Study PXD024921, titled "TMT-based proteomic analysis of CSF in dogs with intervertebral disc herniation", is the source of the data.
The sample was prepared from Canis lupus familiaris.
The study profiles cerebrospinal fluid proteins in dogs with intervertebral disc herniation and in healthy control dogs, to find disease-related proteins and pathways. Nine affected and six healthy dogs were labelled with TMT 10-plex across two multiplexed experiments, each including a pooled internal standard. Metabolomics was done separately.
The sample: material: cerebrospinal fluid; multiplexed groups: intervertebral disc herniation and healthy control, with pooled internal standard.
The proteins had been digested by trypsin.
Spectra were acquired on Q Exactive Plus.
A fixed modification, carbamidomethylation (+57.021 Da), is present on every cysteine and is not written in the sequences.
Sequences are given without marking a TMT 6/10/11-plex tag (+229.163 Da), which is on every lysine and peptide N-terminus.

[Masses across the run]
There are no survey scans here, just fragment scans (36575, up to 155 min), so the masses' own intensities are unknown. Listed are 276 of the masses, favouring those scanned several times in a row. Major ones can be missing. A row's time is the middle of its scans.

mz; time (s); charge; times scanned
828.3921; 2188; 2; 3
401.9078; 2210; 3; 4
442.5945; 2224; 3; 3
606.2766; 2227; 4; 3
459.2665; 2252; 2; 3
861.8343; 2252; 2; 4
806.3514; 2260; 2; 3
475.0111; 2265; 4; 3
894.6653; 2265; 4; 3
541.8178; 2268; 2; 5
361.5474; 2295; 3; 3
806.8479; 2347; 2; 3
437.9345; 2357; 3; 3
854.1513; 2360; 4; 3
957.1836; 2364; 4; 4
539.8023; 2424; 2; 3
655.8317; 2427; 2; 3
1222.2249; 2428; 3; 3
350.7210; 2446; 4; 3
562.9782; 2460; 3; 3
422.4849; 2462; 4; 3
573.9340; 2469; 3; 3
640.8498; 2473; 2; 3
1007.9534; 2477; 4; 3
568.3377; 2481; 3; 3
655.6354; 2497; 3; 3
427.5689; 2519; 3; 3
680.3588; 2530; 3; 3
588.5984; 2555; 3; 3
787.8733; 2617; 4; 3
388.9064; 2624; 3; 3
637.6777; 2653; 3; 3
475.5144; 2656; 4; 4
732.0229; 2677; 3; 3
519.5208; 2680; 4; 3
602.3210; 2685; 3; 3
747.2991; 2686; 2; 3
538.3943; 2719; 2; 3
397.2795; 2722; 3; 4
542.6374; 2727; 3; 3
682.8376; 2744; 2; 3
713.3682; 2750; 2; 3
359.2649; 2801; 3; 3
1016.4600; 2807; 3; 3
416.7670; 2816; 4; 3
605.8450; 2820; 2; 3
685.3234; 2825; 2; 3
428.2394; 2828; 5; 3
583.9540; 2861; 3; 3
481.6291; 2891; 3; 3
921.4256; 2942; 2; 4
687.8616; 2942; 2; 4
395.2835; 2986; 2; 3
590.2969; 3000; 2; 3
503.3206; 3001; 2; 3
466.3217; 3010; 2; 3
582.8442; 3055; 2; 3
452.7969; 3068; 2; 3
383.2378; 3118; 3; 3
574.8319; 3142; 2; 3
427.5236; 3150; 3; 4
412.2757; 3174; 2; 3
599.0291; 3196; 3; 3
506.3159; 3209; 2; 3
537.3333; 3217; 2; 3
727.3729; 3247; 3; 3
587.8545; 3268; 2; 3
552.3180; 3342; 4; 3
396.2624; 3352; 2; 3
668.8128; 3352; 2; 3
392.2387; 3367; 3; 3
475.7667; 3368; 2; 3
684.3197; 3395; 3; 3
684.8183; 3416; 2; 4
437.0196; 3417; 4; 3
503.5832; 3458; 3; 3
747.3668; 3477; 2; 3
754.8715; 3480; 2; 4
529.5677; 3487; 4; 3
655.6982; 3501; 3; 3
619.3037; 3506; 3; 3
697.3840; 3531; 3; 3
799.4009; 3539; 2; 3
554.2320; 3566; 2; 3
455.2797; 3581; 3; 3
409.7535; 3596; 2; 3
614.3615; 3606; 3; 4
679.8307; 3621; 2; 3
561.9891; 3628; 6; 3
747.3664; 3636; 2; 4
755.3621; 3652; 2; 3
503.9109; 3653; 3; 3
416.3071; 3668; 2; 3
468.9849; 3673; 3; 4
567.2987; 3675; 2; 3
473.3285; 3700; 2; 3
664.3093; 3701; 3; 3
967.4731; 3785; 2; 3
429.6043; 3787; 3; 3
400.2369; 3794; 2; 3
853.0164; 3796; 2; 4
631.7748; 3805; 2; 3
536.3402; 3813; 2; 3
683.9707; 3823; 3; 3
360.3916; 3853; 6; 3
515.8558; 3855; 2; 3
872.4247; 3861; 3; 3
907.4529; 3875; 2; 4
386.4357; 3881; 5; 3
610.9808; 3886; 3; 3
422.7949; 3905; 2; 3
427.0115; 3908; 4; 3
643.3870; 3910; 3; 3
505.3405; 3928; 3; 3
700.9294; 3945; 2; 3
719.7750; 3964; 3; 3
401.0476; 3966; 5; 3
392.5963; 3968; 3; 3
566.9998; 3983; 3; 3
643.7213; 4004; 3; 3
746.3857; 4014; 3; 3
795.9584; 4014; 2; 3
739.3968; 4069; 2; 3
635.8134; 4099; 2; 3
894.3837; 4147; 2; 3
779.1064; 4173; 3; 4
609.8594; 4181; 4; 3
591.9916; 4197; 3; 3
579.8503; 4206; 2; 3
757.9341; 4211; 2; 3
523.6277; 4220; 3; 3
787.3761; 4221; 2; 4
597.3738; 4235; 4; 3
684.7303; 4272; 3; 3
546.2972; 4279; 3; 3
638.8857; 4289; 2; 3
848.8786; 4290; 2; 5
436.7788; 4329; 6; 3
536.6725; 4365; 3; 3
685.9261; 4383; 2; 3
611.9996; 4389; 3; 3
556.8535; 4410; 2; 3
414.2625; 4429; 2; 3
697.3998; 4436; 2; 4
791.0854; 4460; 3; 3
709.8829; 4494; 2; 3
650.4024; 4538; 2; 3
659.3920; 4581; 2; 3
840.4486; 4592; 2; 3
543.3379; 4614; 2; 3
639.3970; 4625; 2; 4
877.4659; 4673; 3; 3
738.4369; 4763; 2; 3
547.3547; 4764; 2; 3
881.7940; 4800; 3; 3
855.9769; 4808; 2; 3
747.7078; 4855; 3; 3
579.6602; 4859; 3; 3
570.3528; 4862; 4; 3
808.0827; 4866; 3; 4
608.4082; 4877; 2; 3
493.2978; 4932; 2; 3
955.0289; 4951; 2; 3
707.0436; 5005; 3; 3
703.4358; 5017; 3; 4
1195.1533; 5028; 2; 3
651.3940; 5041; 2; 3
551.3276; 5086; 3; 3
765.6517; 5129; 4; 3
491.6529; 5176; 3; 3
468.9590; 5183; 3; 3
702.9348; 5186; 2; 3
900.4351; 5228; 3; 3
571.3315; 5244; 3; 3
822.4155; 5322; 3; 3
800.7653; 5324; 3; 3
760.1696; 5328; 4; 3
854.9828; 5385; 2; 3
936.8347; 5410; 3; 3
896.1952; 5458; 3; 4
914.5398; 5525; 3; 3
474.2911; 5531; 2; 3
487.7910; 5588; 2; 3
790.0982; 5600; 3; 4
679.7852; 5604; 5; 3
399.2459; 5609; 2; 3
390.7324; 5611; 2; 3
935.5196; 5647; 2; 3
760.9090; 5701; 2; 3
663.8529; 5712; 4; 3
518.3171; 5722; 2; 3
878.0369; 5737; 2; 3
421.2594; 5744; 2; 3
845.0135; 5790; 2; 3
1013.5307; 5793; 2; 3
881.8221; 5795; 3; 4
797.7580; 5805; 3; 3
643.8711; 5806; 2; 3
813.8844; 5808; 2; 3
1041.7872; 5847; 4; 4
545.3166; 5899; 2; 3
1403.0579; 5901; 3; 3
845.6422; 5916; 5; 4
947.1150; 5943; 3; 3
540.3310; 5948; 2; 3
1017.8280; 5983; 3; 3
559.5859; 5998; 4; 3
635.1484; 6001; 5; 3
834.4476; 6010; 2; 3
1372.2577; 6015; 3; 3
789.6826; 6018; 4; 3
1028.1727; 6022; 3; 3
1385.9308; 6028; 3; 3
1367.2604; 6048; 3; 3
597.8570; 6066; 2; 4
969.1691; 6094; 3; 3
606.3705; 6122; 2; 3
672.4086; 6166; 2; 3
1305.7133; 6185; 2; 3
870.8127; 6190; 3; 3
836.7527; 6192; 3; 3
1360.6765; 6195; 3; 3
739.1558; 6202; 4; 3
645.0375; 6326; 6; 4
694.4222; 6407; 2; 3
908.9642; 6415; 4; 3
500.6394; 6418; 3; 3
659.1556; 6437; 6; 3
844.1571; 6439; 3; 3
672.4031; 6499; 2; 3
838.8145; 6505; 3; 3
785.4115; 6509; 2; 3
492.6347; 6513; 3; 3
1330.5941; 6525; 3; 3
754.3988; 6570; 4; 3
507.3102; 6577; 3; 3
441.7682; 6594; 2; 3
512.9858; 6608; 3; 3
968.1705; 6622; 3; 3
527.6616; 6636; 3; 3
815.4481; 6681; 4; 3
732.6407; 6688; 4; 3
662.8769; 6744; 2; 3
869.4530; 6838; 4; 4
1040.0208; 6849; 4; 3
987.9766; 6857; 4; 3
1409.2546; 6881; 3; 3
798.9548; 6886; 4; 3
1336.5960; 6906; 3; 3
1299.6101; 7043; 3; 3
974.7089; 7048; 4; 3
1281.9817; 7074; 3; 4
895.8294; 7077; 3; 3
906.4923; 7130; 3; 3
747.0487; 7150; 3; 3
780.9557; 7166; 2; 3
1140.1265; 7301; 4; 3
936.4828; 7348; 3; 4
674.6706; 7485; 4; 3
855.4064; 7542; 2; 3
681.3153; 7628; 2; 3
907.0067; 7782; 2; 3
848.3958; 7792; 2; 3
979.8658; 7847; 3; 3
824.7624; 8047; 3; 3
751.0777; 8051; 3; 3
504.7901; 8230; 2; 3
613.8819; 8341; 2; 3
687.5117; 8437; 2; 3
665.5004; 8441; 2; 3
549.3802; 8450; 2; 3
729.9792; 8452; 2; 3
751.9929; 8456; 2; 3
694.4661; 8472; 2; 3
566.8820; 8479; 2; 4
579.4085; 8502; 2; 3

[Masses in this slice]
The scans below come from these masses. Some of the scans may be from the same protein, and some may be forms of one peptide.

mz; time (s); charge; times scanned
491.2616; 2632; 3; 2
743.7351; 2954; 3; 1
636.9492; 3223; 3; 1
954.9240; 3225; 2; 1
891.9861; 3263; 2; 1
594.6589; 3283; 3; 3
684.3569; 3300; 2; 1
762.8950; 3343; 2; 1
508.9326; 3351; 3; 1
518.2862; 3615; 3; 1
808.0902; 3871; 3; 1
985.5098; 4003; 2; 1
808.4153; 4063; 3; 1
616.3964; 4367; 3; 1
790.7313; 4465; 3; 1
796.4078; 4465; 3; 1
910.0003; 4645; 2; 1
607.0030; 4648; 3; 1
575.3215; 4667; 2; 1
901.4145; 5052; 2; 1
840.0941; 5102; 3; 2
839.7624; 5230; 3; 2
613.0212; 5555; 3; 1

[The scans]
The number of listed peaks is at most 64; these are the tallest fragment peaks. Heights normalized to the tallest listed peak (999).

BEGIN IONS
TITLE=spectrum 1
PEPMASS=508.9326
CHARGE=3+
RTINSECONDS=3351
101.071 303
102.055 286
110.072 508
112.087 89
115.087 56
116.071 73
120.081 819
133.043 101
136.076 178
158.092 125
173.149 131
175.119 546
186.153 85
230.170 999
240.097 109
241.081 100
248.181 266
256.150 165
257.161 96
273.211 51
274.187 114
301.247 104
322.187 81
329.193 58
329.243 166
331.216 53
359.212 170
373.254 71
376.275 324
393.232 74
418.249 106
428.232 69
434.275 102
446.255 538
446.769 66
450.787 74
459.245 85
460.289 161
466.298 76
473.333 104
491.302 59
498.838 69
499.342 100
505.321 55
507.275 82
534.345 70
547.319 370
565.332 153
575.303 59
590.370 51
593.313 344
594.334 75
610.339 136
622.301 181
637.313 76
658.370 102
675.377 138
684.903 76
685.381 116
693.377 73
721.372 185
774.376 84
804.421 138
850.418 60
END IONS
Best match: ESFQEQSSVVR (0.99)
Explained peaks: 101.07 imm. Q; 102.06 imm. E; 112.09 imm. R-NH3; 120.08 imm. F; 158.09 y1-NH3; 175.12 y1; 230.17 intact tag; 257.16 y2-NH3; 274.19 y2; 331.22 a1; 359.21 b1; 373.25 y3; 418.25 a2; 428.23 b2-H2O; 460.29 y4; 547.32 y5; 575.30 b3-H2O; 593.31 b3; 675.38 y6; 693.38 a4; 721.37 b4; 804.42 y7; 850.42 b5

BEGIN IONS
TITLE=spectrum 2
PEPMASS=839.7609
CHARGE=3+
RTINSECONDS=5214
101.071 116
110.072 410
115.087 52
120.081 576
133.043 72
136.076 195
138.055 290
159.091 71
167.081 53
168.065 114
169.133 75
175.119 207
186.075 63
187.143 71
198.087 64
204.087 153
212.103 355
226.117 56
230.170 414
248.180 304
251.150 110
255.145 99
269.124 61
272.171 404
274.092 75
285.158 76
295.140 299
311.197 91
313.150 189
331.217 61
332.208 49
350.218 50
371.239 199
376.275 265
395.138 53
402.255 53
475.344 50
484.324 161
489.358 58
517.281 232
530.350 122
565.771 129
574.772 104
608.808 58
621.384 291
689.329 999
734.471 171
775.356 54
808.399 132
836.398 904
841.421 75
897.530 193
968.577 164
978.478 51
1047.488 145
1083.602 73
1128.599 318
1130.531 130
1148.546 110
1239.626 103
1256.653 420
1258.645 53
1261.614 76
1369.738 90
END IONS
Best match: TADGDFPNTIQCAYIHLVPR (0.99)
Explained peaks: 101.07 imm. Q; 110.07 imm. H; 120.08 imm. F; 133.04 imm. C(cam); 136.08 imm. Y; 175.12 y1; 212.10 int(PN); 230.17 intact tag; 251.15 int(IH); 255.15 y2-NH3; 272.17 y2; 295.14 int(PNT-H2O); 311.20 y5(2+); 313.15 int(PNT); 331.22 b1; 350.22 int(HLV); 371.24 y3; 395.14 int(CAY); 402.26 b2; 484.32 y4; 517.28 b3; 621.38 y5; 689.33 b5; 734.47 y6; 808.40 a6; 836.40 b6; 897.53 y7; 1047.49 b8; 1128.60 y9; 1130.53 b9-H2O; 1148.55 b9; 1239.63 y10-NH3; 1256.65 y10; 1261.61 b10; 1369.74 y11

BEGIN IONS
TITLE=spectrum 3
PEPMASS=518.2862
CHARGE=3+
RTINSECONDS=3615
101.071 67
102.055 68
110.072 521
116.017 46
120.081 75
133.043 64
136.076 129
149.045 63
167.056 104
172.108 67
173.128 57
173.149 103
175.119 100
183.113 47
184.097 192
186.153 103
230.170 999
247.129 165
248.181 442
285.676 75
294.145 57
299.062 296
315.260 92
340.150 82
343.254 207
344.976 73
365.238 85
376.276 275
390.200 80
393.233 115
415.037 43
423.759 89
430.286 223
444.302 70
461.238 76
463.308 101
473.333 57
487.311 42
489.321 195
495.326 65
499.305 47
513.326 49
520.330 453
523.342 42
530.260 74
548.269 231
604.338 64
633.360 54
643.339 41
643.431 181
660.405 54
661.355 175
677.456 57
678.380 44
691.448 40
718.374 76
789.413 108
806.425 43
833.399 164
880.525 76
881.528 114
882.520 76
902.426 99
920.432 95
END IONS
Best match: ITCGGDSIGSK (0.50); else LTCGGDSIGSK (0.50)
Explained peaks under the best match: 133.04 imm. C(cam); 230.17 intact tag; 315.26 a1; 343.25 b1; 376.28 y1; 444.30 b2; 463.31 y2; 520.33 y3; 604.34 b3; 633.36 a4; 643.34 b4-H2O; 661.36 b4; 718.37 b5; 833.40 b6; 902.43 b7-H2O; 920.43 b7

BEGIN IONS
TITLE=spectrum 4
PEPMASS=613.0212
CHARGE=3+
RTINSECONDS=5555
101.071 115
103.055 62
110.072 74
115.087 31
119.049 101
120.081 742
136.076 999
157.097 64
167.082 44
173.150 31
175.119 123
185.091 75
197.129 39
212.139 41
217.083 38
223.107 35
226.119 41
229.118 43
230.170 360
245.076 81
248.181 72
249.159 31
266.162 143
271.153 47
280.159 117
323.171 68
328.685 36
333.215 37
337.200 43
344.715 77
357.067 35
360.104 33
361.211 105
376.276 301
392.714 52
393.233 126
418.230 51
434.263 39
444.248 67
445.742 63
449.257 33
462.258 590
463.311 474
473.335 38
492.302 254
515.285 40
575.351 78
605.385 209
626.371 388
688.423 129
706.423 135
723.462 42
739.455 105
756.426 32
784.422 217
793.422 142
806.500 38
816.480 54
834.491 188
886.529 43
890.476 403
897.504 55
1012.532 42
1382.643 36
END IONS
Best match: YVLTQLPSMSVTLR (0.99)
Explained peaks: 101.07 imm. Q; 136.08 imm. Y; 175.12 y1; 230.17 intact tag; 393.23 b1; 445.74 y8(2+); 449.26 y12(3+); 492.30 b2; 575.35 y5; 605.39 b3; 688.42 b4-H2O; 793.42 y7; 806.50 a5; 816.48 b5-H2O; 834.49 b5; 890.48 y8

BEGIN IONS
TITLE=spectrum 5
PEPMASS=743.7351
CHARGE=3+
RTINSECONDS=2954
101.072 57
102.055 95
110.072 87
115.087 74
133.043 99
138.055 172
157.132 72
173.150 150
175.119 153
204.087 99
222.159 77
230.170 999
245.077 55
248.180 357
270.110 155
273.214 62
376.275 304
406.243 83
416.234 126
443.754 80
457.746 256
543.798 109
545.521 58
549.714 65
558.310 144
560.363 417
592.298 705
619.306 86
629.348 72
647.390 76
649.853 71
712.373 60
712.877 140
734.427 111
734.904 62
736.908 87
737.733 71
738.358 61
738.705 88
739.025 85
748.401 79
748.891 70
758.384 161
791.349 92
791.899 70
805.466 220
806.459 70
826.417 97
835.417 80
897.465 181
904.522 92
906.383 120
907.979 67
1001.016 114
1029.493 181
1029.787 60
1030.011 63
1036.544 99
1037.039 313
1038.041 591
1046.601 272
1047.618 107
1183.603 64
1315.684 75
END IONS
Best match: GEAAAERPGDAAVASSPSK (0.99)
Explained peaks: 102.06 imm. E; 230.17 intact tag; 270.11 int(PGD); 376.28 y1; 416.23 b2; 457.75 b7(2+); 558.31 b4; 560.36 y3; 592.30 b10(2+); 619.31 b11-NH3(2+); 629.35 b5; 647.39 y4; 649.85 y12-NH3(2+); 712.88 b13(2+); 734.43 y5; 737.73 parent-H2O(3+); 748.40 b14(2+); 758.38 b6; 791.90 b15(2+); 805.47 y6; 826.42 b16-H2O(2+); 835.42 b16(2+); 897.47 b7-NH3; 904.52 y7; 1046.60 y9; 1183.60 b10; 1315.68 y12

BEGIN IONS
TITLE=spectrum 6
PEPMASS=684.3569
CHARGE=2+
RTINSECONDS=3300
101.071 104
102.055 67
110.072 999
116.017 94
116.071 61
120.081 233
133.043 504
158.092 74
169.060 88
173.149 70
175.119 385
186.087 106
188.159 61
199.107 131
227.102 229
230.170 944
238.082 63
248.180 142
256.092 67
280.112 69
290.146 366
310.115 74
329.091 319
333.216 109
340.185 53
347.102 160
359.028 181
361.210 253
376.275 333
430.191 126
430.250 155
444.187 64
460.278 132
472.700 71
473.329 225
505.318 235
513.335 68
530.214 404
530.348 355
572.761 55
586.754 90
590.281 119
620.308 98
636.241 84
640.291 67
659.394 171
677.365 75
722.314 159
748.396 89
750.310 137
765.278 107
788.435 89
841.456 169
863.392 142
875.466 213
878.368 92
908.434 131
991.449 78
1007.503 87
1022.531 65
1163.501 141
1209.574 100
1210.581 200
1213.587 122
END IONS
Best match: MVCAGDEK (0.99)
Explained peaks: 102.06 imm. E; 133.04 imm. C(cam); 230.17 intact tag; 333.22 a1; 361.21 b1; 376.28 y1; 460.28 b2; 505.32 y2; 620.31 b3; 677.37 y4; 748.40 y5; 863.39 b6; 908.43 y6; 1007.50 y7

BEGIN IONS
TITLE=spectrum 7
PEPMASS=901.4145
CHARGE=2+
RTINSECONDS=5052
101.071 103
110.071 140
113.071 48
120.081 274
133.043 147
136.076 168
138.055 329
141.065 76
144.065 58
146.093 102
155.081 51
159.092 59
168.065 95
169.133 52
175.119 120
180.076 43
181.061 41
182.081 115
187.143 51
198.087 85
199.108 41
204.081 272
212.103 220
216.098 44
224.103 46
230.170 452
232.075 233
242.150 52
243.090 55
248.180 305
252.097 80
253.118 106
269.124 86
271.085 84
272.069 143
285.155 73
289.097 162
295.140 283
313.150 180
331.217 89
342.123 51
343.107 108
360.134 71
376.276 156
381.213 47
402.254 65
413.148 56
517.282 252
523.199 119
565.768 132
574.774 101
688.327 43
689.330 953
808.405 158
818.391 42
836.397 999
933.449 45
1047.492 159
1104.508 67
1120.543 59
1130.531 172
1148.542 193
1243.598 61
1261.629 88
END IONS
Against scan 2, the neutral mass is about 715.45 Da lighter. Shared peaks include that scan's b1, b2, b3, b5, b6, b8, b9 and b10. Shifted by that mass: scan 2's y7 to 182.08 (y1 here), y9 to 413.15 (y3 here).
Best match: TADGDFPNTIQCAY (0.99)
Explained peaks: 101.07 imm. Q; 120.08 imm. F; 133.04 imm. C(cam); 136.08 imm. Y; 182.08 y1; 198.09 int(NT-H2O); 204.08 int(CA-CO); 212.10 int(PN); 216.10 int(NT); 230.17 intact tag; 232.08 int(CA); 242.15 int(IQ); 253.12 y2; 289.10 int(QC); 295.14 int(PNT-H2O); 313.15 int(PNT); 331.22 b1; 360.13 int(QCA); 402.25 b2; 413.15 y3; 517.28 b3; 523.20 y4-H2O; 689.33 b5; 808.41 a6; 818.39 b6-H2O; 836.40 b6; 933.45 b7; 1047.49 b8; 1120.54 a9; 1130.53 b9-H2O; 1148.54 b9; 1261.63 b10

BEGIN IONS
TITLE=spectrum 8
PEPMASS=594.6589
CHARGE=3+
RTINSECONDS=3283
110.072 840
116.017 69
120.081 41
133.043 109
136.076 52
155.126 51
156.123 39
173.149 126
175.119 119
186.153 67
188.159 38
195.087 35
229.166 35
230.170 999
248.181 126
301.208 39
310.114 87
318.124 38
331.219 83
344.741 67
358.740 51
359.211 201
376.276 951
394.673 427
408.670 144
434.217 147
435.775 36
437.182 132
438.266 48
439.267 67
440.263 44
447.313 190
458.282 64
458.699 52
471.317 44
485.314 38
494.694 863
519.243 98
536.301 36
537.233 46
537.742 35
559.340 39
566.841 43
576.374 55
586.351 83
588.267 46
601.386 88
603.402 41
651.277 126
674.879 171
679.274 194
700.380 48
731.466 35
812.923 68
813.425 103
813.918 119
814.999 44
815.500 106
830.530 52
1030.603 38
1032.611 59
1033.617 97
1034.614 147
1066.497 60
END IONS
Best match: EKPGVYTDVCR (0.90)
Explained peaks: 133.04 imm. C(cam); 136.08 imm. Y; 175.12 y1; 230.17 intact tag; 318.12 y2-NH3; 331.22 a1; 358.74 b2(2+); 359.21 b1; 434.22 y3; 435.78 b4(2+); 485.31 b5(2+); 566.84 b6(2+); 674.88 b8(2+); 1066.50 y9

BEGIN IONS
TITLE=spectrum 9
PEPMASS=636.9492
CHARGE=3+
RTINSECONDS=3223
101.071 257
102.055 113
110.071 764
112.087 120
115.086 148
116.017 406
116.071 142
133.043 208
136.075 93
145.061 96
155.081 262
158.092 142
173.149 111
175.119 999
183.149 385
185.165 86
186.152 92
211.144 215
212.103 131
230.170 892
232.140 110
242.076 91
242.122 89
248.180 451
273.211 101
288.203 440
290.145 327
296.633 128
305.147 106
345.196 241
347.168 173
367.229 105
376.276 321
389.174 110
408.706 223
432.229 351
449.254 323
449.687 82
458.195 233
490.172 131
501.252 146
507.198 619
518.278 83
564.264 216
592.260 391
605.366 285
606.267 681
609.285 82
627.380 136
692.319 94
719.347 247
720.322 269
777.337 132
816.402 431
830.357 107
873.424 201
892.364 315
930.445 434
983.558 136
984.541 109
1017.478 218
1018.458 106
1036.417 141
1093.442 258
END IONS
Best match: DSCQGDSGGPLVCGDR (0.99)
Explained peaks: 101.07 imm. Q; 112.09 imm. R-NH3; 133.04 imm. C(cam); 145.06 int(SG); 155.08 int(GP); 158.09 y1-NH3; 175.12 y1; 183.15 int(PL-CO); 211.14 int(PL); 212.10 int(GGP); 230.17 intact tag; 290.15 y2; 345.20 b1; 347.17 y3; 408.71 y7(2+); 432.23 b2; 490.17 y4-NH3; 507.20 y4; 564.26 a3; 592.26 b3; 606.27 y5; 692.32 a4; 719.35 y6; 720.32 b4; 777.34 b5; 816.40 y7; 873.42 y8; 892.36 b6; 930.45 y9; 1017.48 y10; 1036.42 b8; 1093.44 b9

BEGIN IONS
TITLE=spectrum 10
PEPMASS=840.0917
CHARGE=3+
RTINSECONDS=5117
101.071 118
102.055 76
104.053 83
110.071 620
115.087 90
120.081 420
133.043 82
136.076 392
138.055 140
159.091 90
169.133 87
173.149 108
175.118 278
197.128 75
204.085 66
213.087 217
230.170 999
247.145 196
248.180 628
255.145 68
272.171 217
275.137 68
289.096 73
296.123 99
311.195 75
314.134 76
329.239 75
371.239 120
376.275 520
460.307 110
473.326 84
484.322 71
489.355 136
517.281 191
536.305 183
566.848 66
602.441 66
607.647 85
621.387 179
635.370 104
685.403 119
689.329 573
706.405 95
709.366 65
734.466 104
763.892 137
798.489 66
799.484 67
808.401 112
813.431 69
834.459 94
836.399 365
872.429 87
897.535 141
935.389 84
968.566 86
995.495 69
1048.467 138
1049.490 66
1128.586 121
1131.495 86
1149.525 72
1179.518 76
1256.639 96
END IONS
Relative to scan 2, the neutral mass is about 0.99 Da heavier. The peaks in common include scan 2's y2, y3, y4, y5, y5(2+), y6, y7 and y9. Moved by the same mass: scan 2's b8 to 1048.47, b9 to 1149.53.
Best match: TADGDFPN[Deamidated]TIQCAYIHLVPR (0.95)
Explained peaks: 101.07 imm. Q; 110.07 imm. H; 120.08 imm. F; 133.04 imm. C(cam); 136.08 imm. Y; 169.13 int(VP-CO); 175.12 y1; 197.13 int(VP); 213.09 int(PN[Deamidated]); 230.17 intact tag; 255.15 y2-NH3; 272.17 y2; 289.10 int(QC); 296.12 int(PN[Deamidated]T-H2O); 311.20 y5(2+); 314.13 int(PN[Deamidated]T); 371.24 y3; 484.32 y4; 517.28 b3; 621.39 y5; 689.33 b5; 734.47 y6; 808.40 a6; 836.40 b6; 897.54 y7; 968.57 y8; 1048.47 b8; 1128.59 y9; 1149.53 b9

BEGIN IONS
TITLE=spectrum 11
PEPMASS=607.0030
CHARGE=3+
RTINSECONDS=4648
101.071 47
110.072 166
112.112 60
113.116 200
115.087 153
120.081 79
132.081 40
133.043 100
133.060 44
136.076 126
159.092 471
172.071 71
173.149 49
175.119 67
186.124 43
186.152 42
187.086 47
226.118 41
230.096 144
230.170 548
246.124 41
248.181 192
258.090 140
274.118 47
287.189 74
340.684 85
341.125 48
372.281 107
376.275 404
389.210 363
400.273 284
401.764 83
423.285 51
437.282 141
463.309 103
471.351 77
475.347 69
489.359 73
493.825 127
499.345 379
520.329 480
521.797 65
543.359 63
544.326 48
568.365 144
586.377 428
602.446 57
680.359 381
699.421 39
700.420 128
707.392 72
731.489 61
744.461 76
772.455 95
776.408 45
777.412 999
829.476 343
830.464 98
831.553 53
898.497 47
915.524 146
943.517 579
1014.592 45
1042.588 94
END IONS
Best match: GLVSWGNVPCGSK (0.99)
Explained peaks: 133.04 imm. C(cam); 159.09 imm. W; 172.07 int(GN); 230.10 int(PC-CO); 230.17 intact tag; 246.12 int(SW-CO); 258.09 int(PC); 274.12 int(SW); 287.19 b1; 340.68 y4(2+); 372.28 a2; 376.28 y1; 389.21 y5(2+); 400.27 b2; 463.31 y2; 471.35 a3; 499.35 b3; 520.33 y3; 568.37 b4-H2O; 586.38 b4; 680.36 y4; 744.46 a5; 772.46 b5; 777.41 y5; 829.48 b6; 915.52 a7; 943.52 b7; 1014.59 a8; 1042.59 b8

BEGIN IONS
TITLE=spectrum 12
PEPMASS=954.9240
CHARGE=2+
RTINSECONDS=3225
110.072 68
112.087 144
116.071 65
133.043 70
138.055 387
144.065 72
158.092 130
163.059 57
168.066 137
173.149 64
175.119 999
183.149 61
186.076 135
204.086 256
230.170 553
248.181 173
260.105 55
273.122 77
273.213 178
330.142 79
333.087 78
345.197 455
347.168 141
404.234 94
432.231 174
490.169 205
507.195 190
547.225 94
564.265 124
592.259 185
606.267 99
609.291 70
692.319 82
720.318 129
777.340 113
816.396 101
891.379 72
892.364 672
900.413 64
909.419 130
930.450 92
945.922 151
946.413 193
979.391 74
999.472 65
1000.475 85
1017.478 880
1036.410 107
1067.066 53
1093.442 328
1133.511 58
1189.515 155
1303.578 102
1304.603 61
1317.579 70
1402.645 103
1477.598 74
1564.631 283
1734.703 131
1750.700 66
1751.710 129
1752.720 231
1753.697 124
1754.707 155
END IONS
Same neutral mass as scan 9, in a different charge state and at about the same time. The peaks in common include that scan's b9, y1, y3, y4, y5, y7, y9 and y10.
Best match: DSCQGDSGGPLVCGDR (0.99)
Explained peaks: 112.09 imm. R-NH3; 133.04 imm. C(cam); 158.09 y1-NH3; 175.12 y1; 230.17 intact tag; 260.11 int(VC); 273.12 y2-NH3; 330.14 y3-NH3; 333.09 int(CGD); 345.20 b1; 347.17 y3; 404.23 a2; 432.23 b2; 490.17 y4-NH3; 507.20 y4; 564.27 a3; 592.26 b3; 606.27 y5; 692.32 a4; 720.32 b4; 777.34 b5; 816.40 y7; 892.36 b6; 930.45 y9; 945.92 parent-H2O(2+); 946.41 parent-NH3(2+); 979.39 b7; 999.47 y10-H2O; 1017.48 y10; 1036.41 b8; 1093.44 b9; 1189.52 y12; 1303.58 b11; 1317.58 y13; 1402.65 b12; 1477.60 y14; 1564.63 y15; 1734.70 b15

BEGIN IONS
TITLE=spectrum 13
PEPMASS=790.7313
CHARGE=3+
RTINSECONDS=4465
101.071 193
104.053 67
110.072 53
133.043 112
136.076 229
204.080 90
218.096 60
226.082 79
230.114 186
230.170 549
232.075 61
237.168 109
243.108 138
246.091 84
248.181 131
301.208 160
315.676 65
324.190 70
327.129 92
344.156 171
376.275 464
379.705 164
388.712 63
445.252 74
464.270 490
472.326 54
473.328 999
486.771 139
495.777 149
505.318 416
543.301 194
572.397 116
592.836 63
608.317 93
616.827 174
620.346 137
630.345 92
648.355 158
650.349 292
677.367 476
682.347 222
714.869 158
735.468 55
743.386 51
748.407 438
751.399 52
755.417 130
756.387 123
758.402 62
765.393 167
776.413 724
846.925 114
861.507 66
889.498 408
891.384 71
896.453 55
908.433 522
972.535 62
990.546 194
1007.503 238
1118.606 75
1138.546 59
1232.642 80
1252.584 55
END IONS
Compared with scan 6, the neutral mass is about 1002.47 Da heavier. The peaks in common include that scan's y1, y2, y4, y5, y6 and y7.
Best match: AYPSQITQNMVCAGDEK (0.99)
Explained peaks: 101.07 imm. Q; 104.05 imm. M; 133.04 imm. C(cam); 136.08 imm. Y; 204.08 int(CA-CO); 218.10 int(NM-CO); 230.11 int(TQ); 230.17 intact tag; 232.08 int(CA); 243.11 int(QN); 246.09 int(NM); 301.21 b1; 344.16 int(TQN); 376.28 y1; 464.27 b2; 505.32 y2; 620.35 y3; 630.35 b4-H2O; 648.36 b4; 677.37 y4; 748.41 y5; 758.40 b5-H2O; 776.41 b5; 861.51 a6; 889.50 b6; 908.43 y6; 972.54 b7-H2O; 990.55 b7; 1007.50 y7; 1118.61 b8; 1138.55 y8; 1232.64 b9; 1252.58 y9

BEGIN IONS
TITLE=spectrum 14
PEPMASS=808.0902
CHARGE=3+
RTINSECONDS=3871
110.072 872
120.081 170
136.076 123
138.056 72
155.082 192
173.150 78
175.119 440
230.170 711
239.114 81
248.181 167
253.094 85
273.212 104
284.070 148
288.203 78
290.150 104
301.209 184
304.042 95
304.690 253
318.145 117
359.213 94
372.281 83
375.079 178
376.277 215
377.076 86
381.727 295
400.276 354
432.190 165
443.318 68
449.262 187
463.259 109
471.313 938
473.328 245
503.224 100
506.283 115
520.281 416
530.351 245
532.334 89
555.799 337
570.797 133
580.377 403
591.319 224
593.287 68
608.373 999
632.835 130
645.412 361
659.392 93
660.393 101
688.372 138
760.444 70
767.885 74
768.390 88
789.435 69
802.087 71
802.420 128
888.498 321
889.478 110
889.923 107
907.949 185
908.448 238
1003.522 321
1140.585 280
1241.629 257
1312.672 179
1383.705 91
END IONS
Best match: AVAHPGYNAATHDQDIMLLR (0.99)
Explained peaks: 110.07 imm. H; 136.08 imm. Y; 155.08 int(PG); 175.12 y1; 230.17 intact tag; 239.11 int(TH); 253.09 int(HD); 273.21 a1; 288.20 y2; 301.21 b1; 304.69 b4(2+); 318.15 int(PGY); 372.28 a2; 381.73 b6(2+); 400.28 b2; 432.19 int(PGYN); 443.32 a3; 463.26 b7(2+); 471.31 b3; 503.22 int(PGYNA); 520.28 b8(2+); 555.80 b9(2+); 570.80 y9(2+); 580.38 a4; 591.32 b10(2+); 608.37 b4; 632.84 b11-H2O(2+); 645.41 y5; 760.44 y6; 767.89 b13(2+); 768.39 b13(2+) iso1; 802.09 parent-H2O(3+); 802.42 parent-NH3(3+); 888.50 y7; 907.95 y16(2+); 908.45 y16(2+) iso1; 1003.52 y8; 1140.59 y9; 1241.63 y10; 1312.67 y11; 1383.71 y12

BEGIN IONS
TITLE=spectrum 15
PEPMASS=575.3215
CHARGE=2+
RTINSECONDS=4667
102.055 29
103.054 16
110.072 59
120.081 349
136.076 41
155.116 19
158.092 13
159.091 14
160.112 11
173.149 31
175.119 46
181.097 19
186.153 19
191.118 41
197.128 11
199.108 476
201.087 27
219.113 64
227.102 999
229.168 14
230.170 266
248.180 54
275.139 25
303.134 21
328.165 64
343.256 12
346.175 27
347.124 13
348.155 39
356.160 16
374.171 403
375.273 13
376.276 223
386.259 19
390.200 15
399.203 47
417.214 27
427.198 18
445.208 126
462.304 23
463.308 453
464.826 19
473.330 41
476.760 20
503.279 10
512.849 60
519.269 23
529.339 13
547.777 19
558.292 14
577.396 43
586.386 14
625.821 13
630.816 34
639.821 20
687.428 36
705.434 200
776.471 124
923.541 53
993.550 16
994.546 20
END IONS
Best match: none found

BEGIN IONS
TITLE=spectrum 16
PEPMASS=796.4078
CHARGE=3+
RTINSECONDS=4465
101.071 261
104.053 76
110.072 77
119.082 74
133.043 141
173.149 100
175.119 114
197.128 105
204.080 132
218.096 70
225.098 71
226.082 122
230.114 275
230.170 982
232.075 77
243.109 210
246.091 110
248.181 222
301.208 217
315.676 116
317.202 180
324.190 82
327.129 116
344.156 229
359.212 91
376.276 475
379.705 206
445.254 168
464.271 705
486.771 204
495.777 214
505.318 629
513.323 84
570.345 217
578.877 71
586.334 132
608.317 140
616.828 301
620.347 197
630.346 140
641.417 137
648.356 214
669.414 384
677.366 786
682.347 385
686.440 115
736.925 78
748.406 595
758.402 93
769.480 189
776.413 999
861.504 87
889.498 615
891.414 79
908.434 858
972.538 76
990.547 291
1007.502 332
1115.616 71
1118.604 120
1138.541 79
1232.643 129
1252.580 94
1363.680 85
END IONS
Best match: AYPSQITQNM[Oxidation]VCAGDEK as its M+1 isotope (0.90)
Explained peaks: 101.07 imm. Q; 104.05 imm. M; 133.04 imm. C(cam); 204.08 int(CA-CO); 230.11 int(TQ); 230.17 intact tag; 232.08 int(CA); 243.11 int(QN); 301.21 b1; 344.16 int(TQN); 376.28 y1; 464.27 b2; 505.32 y2; 620.35 y3; 630.35 b4-H2O; 648.36 b4; 677.37 y4; 748.41 y5; 758.40 b5-H2O; 776.41 b5; 861.50 a6; 889.50 b6; 891.41 y6-NH3; 908.43 y6; 972.54 b7-H2O; 990.55 b7; 1007.50 y7; 1118.60 b8; 1232.64 b9

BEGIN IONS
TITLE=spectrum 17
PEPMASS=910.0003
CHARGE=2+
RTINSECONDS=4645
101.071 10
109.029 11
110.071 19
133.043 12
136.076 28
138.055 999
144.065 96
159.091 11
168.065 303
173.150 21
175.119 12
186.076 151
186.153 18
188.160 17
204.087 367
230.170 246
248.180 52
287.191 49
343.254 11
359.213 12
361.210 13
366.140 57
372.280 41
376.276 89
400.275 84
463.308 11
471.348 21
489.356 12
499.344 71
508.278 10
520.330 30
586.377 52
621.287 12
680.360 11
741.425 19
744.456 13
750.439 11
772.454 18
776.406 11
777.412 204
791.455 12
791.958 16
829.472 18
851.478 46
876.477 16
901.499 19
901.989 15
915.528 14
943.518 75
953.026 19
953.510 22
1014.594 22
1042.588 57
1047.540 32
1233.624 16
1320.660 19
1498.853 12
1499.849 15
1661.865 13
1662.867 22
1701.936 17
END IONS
The same neutral mass as scan 11, at another charge and at about the same time. The peaks in common include scan 11's b6, b7, b8, y1, y2, y3, y4 and y5.
Best match: GLVSWGNVPCGSK (0.99)
Explained peaks: 133.04 imm. C(cam); 159.09 imm. W; 230.17 intact tag; 287.19 b1; 372.28 a2; 376.28 y1; 400.28 b2; 463.31 y2; 471.35 a3; 499.34 b3; 520.33 y3; 586.38 b4; 680.36 y4; 744.46 a5; 772.45 b5; 777.41 y5; 829.47 b6; 876.48 y6; 915.53 a7; 943.52 b7; 1014.59 a8; 1042.59 b8; 1047.54 y8; 1233.62 y9; 1320.66 y10

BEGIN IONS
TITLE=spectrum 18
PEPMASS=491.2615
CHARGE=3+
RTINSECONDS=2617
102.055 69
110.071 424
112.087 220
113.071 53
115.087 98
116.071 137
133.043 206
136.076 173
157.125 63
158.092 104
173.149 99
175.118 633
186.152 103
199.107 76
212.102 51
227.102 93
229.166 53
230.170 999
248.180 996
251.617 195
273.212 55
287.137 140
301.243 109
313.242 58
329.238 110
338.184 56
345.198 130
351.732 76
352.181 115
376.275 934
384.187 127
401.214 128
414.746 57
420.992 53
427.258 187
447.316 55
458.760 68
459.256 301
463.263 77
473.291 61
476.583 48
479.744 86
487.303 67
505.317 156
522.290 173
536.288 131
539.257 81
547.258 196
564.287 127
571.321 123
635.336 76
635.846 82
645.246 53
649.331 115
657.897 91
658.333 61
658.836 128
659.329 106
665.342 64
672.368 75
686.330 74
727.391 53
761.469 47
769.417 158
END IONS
Best match: DSN[Deamidated]RPTGIPER (0.98)
Explained peaks: 102.06 imm. E; 112.09 imm. R-NH3; 158.09 y1-NH3; 175.12 y1; 230.17 intact tag; 287.14 y2-NH3; 345.20 b1; 352.18 b4(2+); 384.19 y3-NH3; 401.21 y3; 463.26 y8(2+); 479.74 b7(2+); 536.29 b8(2+); 547.26 b3; 564.29 y10(2+); 571.32 y5; 649.33 b10(2+); 672.37 y6; 686.33 b4-NH3; 769.42 y7

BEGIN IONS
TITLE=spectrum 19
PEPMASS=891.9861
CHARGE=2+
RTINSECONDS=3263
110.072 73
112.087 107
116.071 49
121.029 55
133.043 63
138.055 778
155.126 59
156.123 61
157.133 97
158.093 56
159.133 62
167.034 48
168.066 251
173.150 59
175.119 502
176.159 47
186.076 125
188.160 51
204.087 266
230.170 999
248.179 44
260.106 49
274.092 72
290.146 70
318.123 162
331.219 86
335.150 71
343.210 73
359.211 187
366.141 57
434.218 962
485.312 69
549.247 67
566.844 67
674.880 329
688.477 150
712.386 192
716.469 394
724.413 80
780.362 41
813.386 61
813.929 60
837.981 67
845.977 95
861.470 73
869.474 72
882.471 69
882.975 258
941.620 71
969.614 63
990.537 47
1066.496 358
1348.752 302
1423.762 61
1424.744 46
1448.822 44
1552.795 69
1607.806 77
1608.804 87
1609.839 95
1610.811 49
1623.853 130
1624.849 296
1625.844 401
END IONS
Best match: EKPGVYTDVCR as its M+1 isotope (0.99)
Explained peaks: 112.09 imm. R-NH3; 133.04 imm. C(cam); 158.09 y1-NH3; 175.12 y1; 230.17 intact tag; 260.11 int(VC); 318.12 y2-NH3; 331.22 a1; 335.15 y2; 359.21 b1; 434.22 y3; 485.31 b5(2+); 549.25 y4; 566.84 b6(2+); 674.88 b8(2+); 688.48 a2; 712.39 y10(2+); 716.47 b2; 724.41 b9(2+); 882.47 parent-H2O(2+); 882.98 parent-NH3(2+); 941.62 a5; 969.61 b5; 1066.50 y9; 1348.75 b8; 1423.76 y10

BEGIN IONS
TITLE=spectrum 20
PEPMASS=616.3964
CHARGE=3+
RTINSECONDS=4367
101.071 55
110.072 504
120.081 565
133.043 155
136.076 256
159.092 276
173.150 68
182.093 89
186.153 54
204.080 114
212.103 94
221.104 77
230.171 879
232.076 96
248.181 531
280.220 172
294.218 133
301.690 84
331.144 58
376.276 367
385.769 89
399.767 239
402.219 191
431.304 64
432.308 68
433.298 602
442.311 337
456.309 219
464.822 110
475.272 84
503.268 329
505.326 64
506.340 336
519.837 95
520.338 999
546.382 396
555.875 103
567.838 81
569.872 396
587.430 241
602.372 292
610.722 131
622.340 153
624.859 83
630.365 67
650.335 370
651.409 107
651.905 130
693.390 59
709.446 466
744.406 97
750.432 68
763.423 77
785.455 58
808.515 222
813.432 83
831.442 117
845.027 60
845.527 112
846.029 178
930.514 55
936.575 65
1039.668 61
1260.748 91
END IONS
Best match: KPNLQVYLGK (0.99)
Explained peaks: 101.07 imm. Q; 136.08 imm. Y; 230.17 intact tag; 294.22 b1(2+); 376.28 y1; 399.77 b3(2+); 433.30 y2; 456.31 b4(2+); 520.34 b5(2+); 546.38 y3; 569.87 b6(2+); 587.43 b1; 610.72 parent-NH3(3+); 651.41 b7(2+); 651.91 b7(2+) iso1; 709.45 y4; 808.52 y5; 936.58 y6; 1039.67 b5; 1260.75 y9

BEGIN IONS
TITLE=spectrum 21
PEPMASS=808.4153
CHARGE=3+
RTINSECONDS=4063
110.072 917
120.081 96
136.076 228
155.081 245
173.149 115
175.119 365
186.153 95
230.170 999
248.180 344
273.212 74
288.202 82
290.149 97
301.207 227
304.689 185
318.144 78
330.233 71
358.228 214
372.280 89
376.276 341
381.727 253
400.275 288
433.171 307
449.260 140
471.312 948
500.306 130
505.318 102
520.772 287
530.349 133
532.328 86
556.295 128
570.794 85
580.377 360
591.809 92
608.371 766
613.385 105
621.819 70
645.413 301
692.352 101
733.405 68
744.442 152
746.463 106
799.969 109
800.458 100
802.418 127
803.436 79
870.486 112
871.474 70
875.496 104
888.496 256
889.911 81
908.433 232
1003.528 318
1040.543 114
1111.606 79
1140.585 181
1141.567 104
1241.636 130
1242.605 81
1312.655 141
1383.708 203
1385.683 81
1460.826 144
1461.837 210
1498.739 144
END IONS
Relative to scan 14, this peptide measures about 0.98 Da heavier. Recurring here: scan 14's y5, y7, y8, y9, y9(2+), y10, y11 and y12. Shifted by that mass, divided by the ion's charge: scan 14's b8(2+) to 520.77, b9(2+) to 556.30, b10(2+) to 591.81, y16(2+) to 908.43.
Best match: AVAHPGYN[Deamidated]AATHDQDIMLLR (0.99)
Explained peaks: 110.07 imm. H; 136.08 imm. Y; 155.08 int(PG); 175.12 y1; 230.17 intact tag; 273.21 a1; 288.20 y2; 301.21 b1; 304.69 b4(2+); 318.14 int(PGY); 372.28 a2; 381.73 b6(2+); 400.28 b2; 433.17 int(PGYN[Deamidated]); 471.31 b3; 520.77 b8(2+); 532.33 y4; 556.30 b9(2+); 570.79 y9(2+); 580.38 a4; 591.81 b10(2+); 608.37 b4; 645.41 y5; 692.35 y12(2+); 744.44 b6-H2O; 802.42 parent-H2O(3+); 870.49 y7-H2O; 871.47 y7-NH3; 888.50 y7; 889.91 b15(2+); 908.43 y16(2+); 1003.53 y8; 1040.54 b8; 1140.59 y9; 1241.64 y10; 1312.66 y11; 1383.71 y12; 1498.74 y13

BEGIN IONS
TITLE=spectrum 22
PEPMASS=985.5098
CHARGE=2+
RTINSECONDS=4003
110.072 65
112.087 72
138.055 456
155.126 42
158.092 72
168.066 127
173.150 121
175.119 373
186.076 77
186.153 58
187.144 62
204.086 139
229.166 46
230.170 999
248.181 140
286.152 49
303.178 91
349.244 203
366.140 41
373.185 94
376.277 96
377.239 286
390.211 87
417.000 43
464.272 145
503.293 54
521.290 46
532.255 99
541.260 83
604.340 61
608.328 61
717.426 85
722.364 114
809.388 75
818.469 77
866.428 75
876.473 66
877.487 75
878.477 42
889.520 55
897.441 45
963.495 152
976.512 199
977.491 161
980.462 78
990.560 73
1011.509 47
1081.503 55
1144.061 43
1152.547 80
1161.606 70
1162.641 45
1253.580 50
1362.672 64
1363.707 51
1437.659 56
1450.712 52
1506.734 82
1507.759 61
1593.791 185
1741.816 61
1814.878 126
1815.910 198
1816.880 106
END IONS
Best match: FSGSNSGNTATLTISGAR (0.99)
Explained peaks: 112.09 imm. R-NH3; 158.09 y1-NH3; 175.12 y1; 230.17 intact tag; 286.15 y3-NH3; 303.18 y3; 349.24 a1; 373.19 y4-NH3; 377.24 b1; 390.21 y4; 464.27 b2; 503.29 y5; 521.29 b3; 604.34 y6; 608.33 b4; 717.43 y7; 722.36 b5; 809.39 b6; 818.47 y8; 866.43 b7; 889.52 y9; 976.51 parent-H2O(2+); 980.46 b8; 990.56 y10; 1081.50 b9; 1152.55 b10; 1161.61 y12; 1253.58 b11; 1362.67 y14; 1450.71 b13-NH3; 1506.73 y16; 1593.79 y17

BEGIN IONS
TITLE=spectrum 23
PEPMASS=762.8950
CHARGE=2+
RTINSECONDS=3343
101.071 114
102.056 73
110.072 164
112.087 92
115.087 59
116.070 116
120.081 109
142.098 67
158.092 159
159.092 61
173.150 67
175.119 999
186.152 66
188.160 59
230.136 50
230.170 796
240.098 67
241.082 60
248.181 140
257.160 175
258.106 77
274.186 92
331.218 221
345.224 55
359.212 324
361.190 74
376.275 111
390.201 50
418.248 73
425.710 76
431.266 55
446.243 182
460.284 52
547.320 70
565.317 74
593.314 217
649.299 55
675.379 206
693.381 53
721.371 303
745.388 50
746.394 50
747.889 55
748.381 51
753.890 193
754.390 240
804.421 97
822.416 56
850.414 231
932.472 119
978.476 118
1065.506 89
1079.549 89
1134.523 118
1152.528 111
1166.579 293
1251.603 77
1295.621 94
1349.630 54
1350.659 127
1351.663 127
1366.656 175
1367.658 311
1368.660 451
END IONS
Same neutral mass as scan 1, at another charge and at about the same time. Recurring here: that scan's b4, b5, y1, y2, y4, y5, y6 and y7.
Best match: ESFQEQSSVVR (0.99)
Explained peaks: 101.07 imm. Q; 102.06 imm. E; 112.09 imm. R-NH3; 120.08 imm. F; 158.09 y1-NH3; 175.12 y1; 230.17 intact tag; 257.16 y2-NH3; 274.19 y2; 331.22 a1; 359.21 b1; 418.25 a2; 446.24 b2; 460.28 y4; 547.32 y5; 565.32 a3; 593.31 b3; 675.38 y6; 693.38 a4; 721.37 b4; 753.89 parent-H2O(2+); 754.39 parent-NH3(2+); 804.42 y7; 822.42 a5; 850.41 b5; 932.47 y8; 978.48 b6; 1065.51 b7; 1079.55 y9; 1134.52 b8-H2O; 1152.53 b8; 1166.58 y10; 1251.60 b9; 1350.66 b10; 1351.66 b10 iso1

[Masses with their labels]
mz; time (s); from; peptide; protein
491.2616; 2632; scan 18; DSN[Deamidated]RPTGIPER; Ig-like domain-containing protein (A0A8I3QNK6)
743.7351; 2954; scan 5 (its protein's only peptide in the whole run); GEAAAERPGDAAVASSPSK; Myristoylated alanine-rich C-kinase substrate (A0A8C0MB33) (rests on one peptide)
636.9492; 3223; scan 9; DSCQGDSGGPLVCGDR; KLK6
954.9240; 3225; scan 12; DSCQGDSGGPLVCGDR; KLK6
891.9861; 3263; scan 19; EKPGVYTDVCR as its M+1 isotope; KLK6
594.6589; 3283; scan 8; EKPGVYTDVCR; KLK6
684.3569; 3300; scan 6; MVCAGDEK; KLK6
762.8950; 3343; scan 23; ESFQEQSSVVR; KLK6
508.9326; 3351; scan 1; ESFQEQSSVVR; KLK6
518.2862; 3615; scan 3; ITCGGDSIGSK (I or L uncertain); Ig-like domain-containing protein (A0A8I3QNK6)
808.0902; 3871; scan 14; AVAHPGYNAATHDQDIMLLR; KLK6
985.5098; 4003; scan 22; FSGSNSGNTATLTISGAR; a variant or close relative of Ig-like domain-containing protein (A0A8I3QNK6)
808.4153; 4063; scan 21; AVAHPGYN[Deamidated]AATHDQDIMLLR; KLK6
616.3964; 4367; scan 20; KPNLQVYLGK; KLK6
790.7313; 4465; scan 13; AYPSQITQNMVCAGDEK; KLK6
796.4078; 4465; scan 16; AYPSQITQNM[Oxidation]VCAGDEK as its M+1 isotope; KLK6
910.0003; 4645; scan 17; GLVSWGNVPCGSK; KLK6
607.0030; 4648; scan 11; GLVSWGNVPCGSK; KLK6
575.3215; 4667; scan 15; unassigned; -
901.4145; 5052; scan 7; TADGDFPNTIQCAY; KLK6
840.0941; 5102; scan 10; TADGDFPN[Deamidated]TIQCAYIHLVPR; KLK6
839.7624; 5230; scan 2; TADGDFPNTIQCAYIHLVPR; KLK6
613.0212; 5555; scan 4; YVLTQLPSMSVTLR; a variant or close relative of Ig-like domain-containing protein (A0A8I3QNK6)

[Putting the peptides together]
- Scans 1, 2, 6, 7, 8, 9, 10, 11, 12, 13, 14, 16, 17, 19, 20, 21 and 23: 10 peptides of Kallikrein related peptidase 5 (KLK6, A0A8C0S6U4). These scans cover residues 122-131, 138-168, 203-222, 228-244, 248-263 and 266-289 of its 301 residues.
- Scans 3, 4, 18 and 22: 4 peptides of Ig-like domain-containing protein (A0A8I3QNK6) or of its close relatives.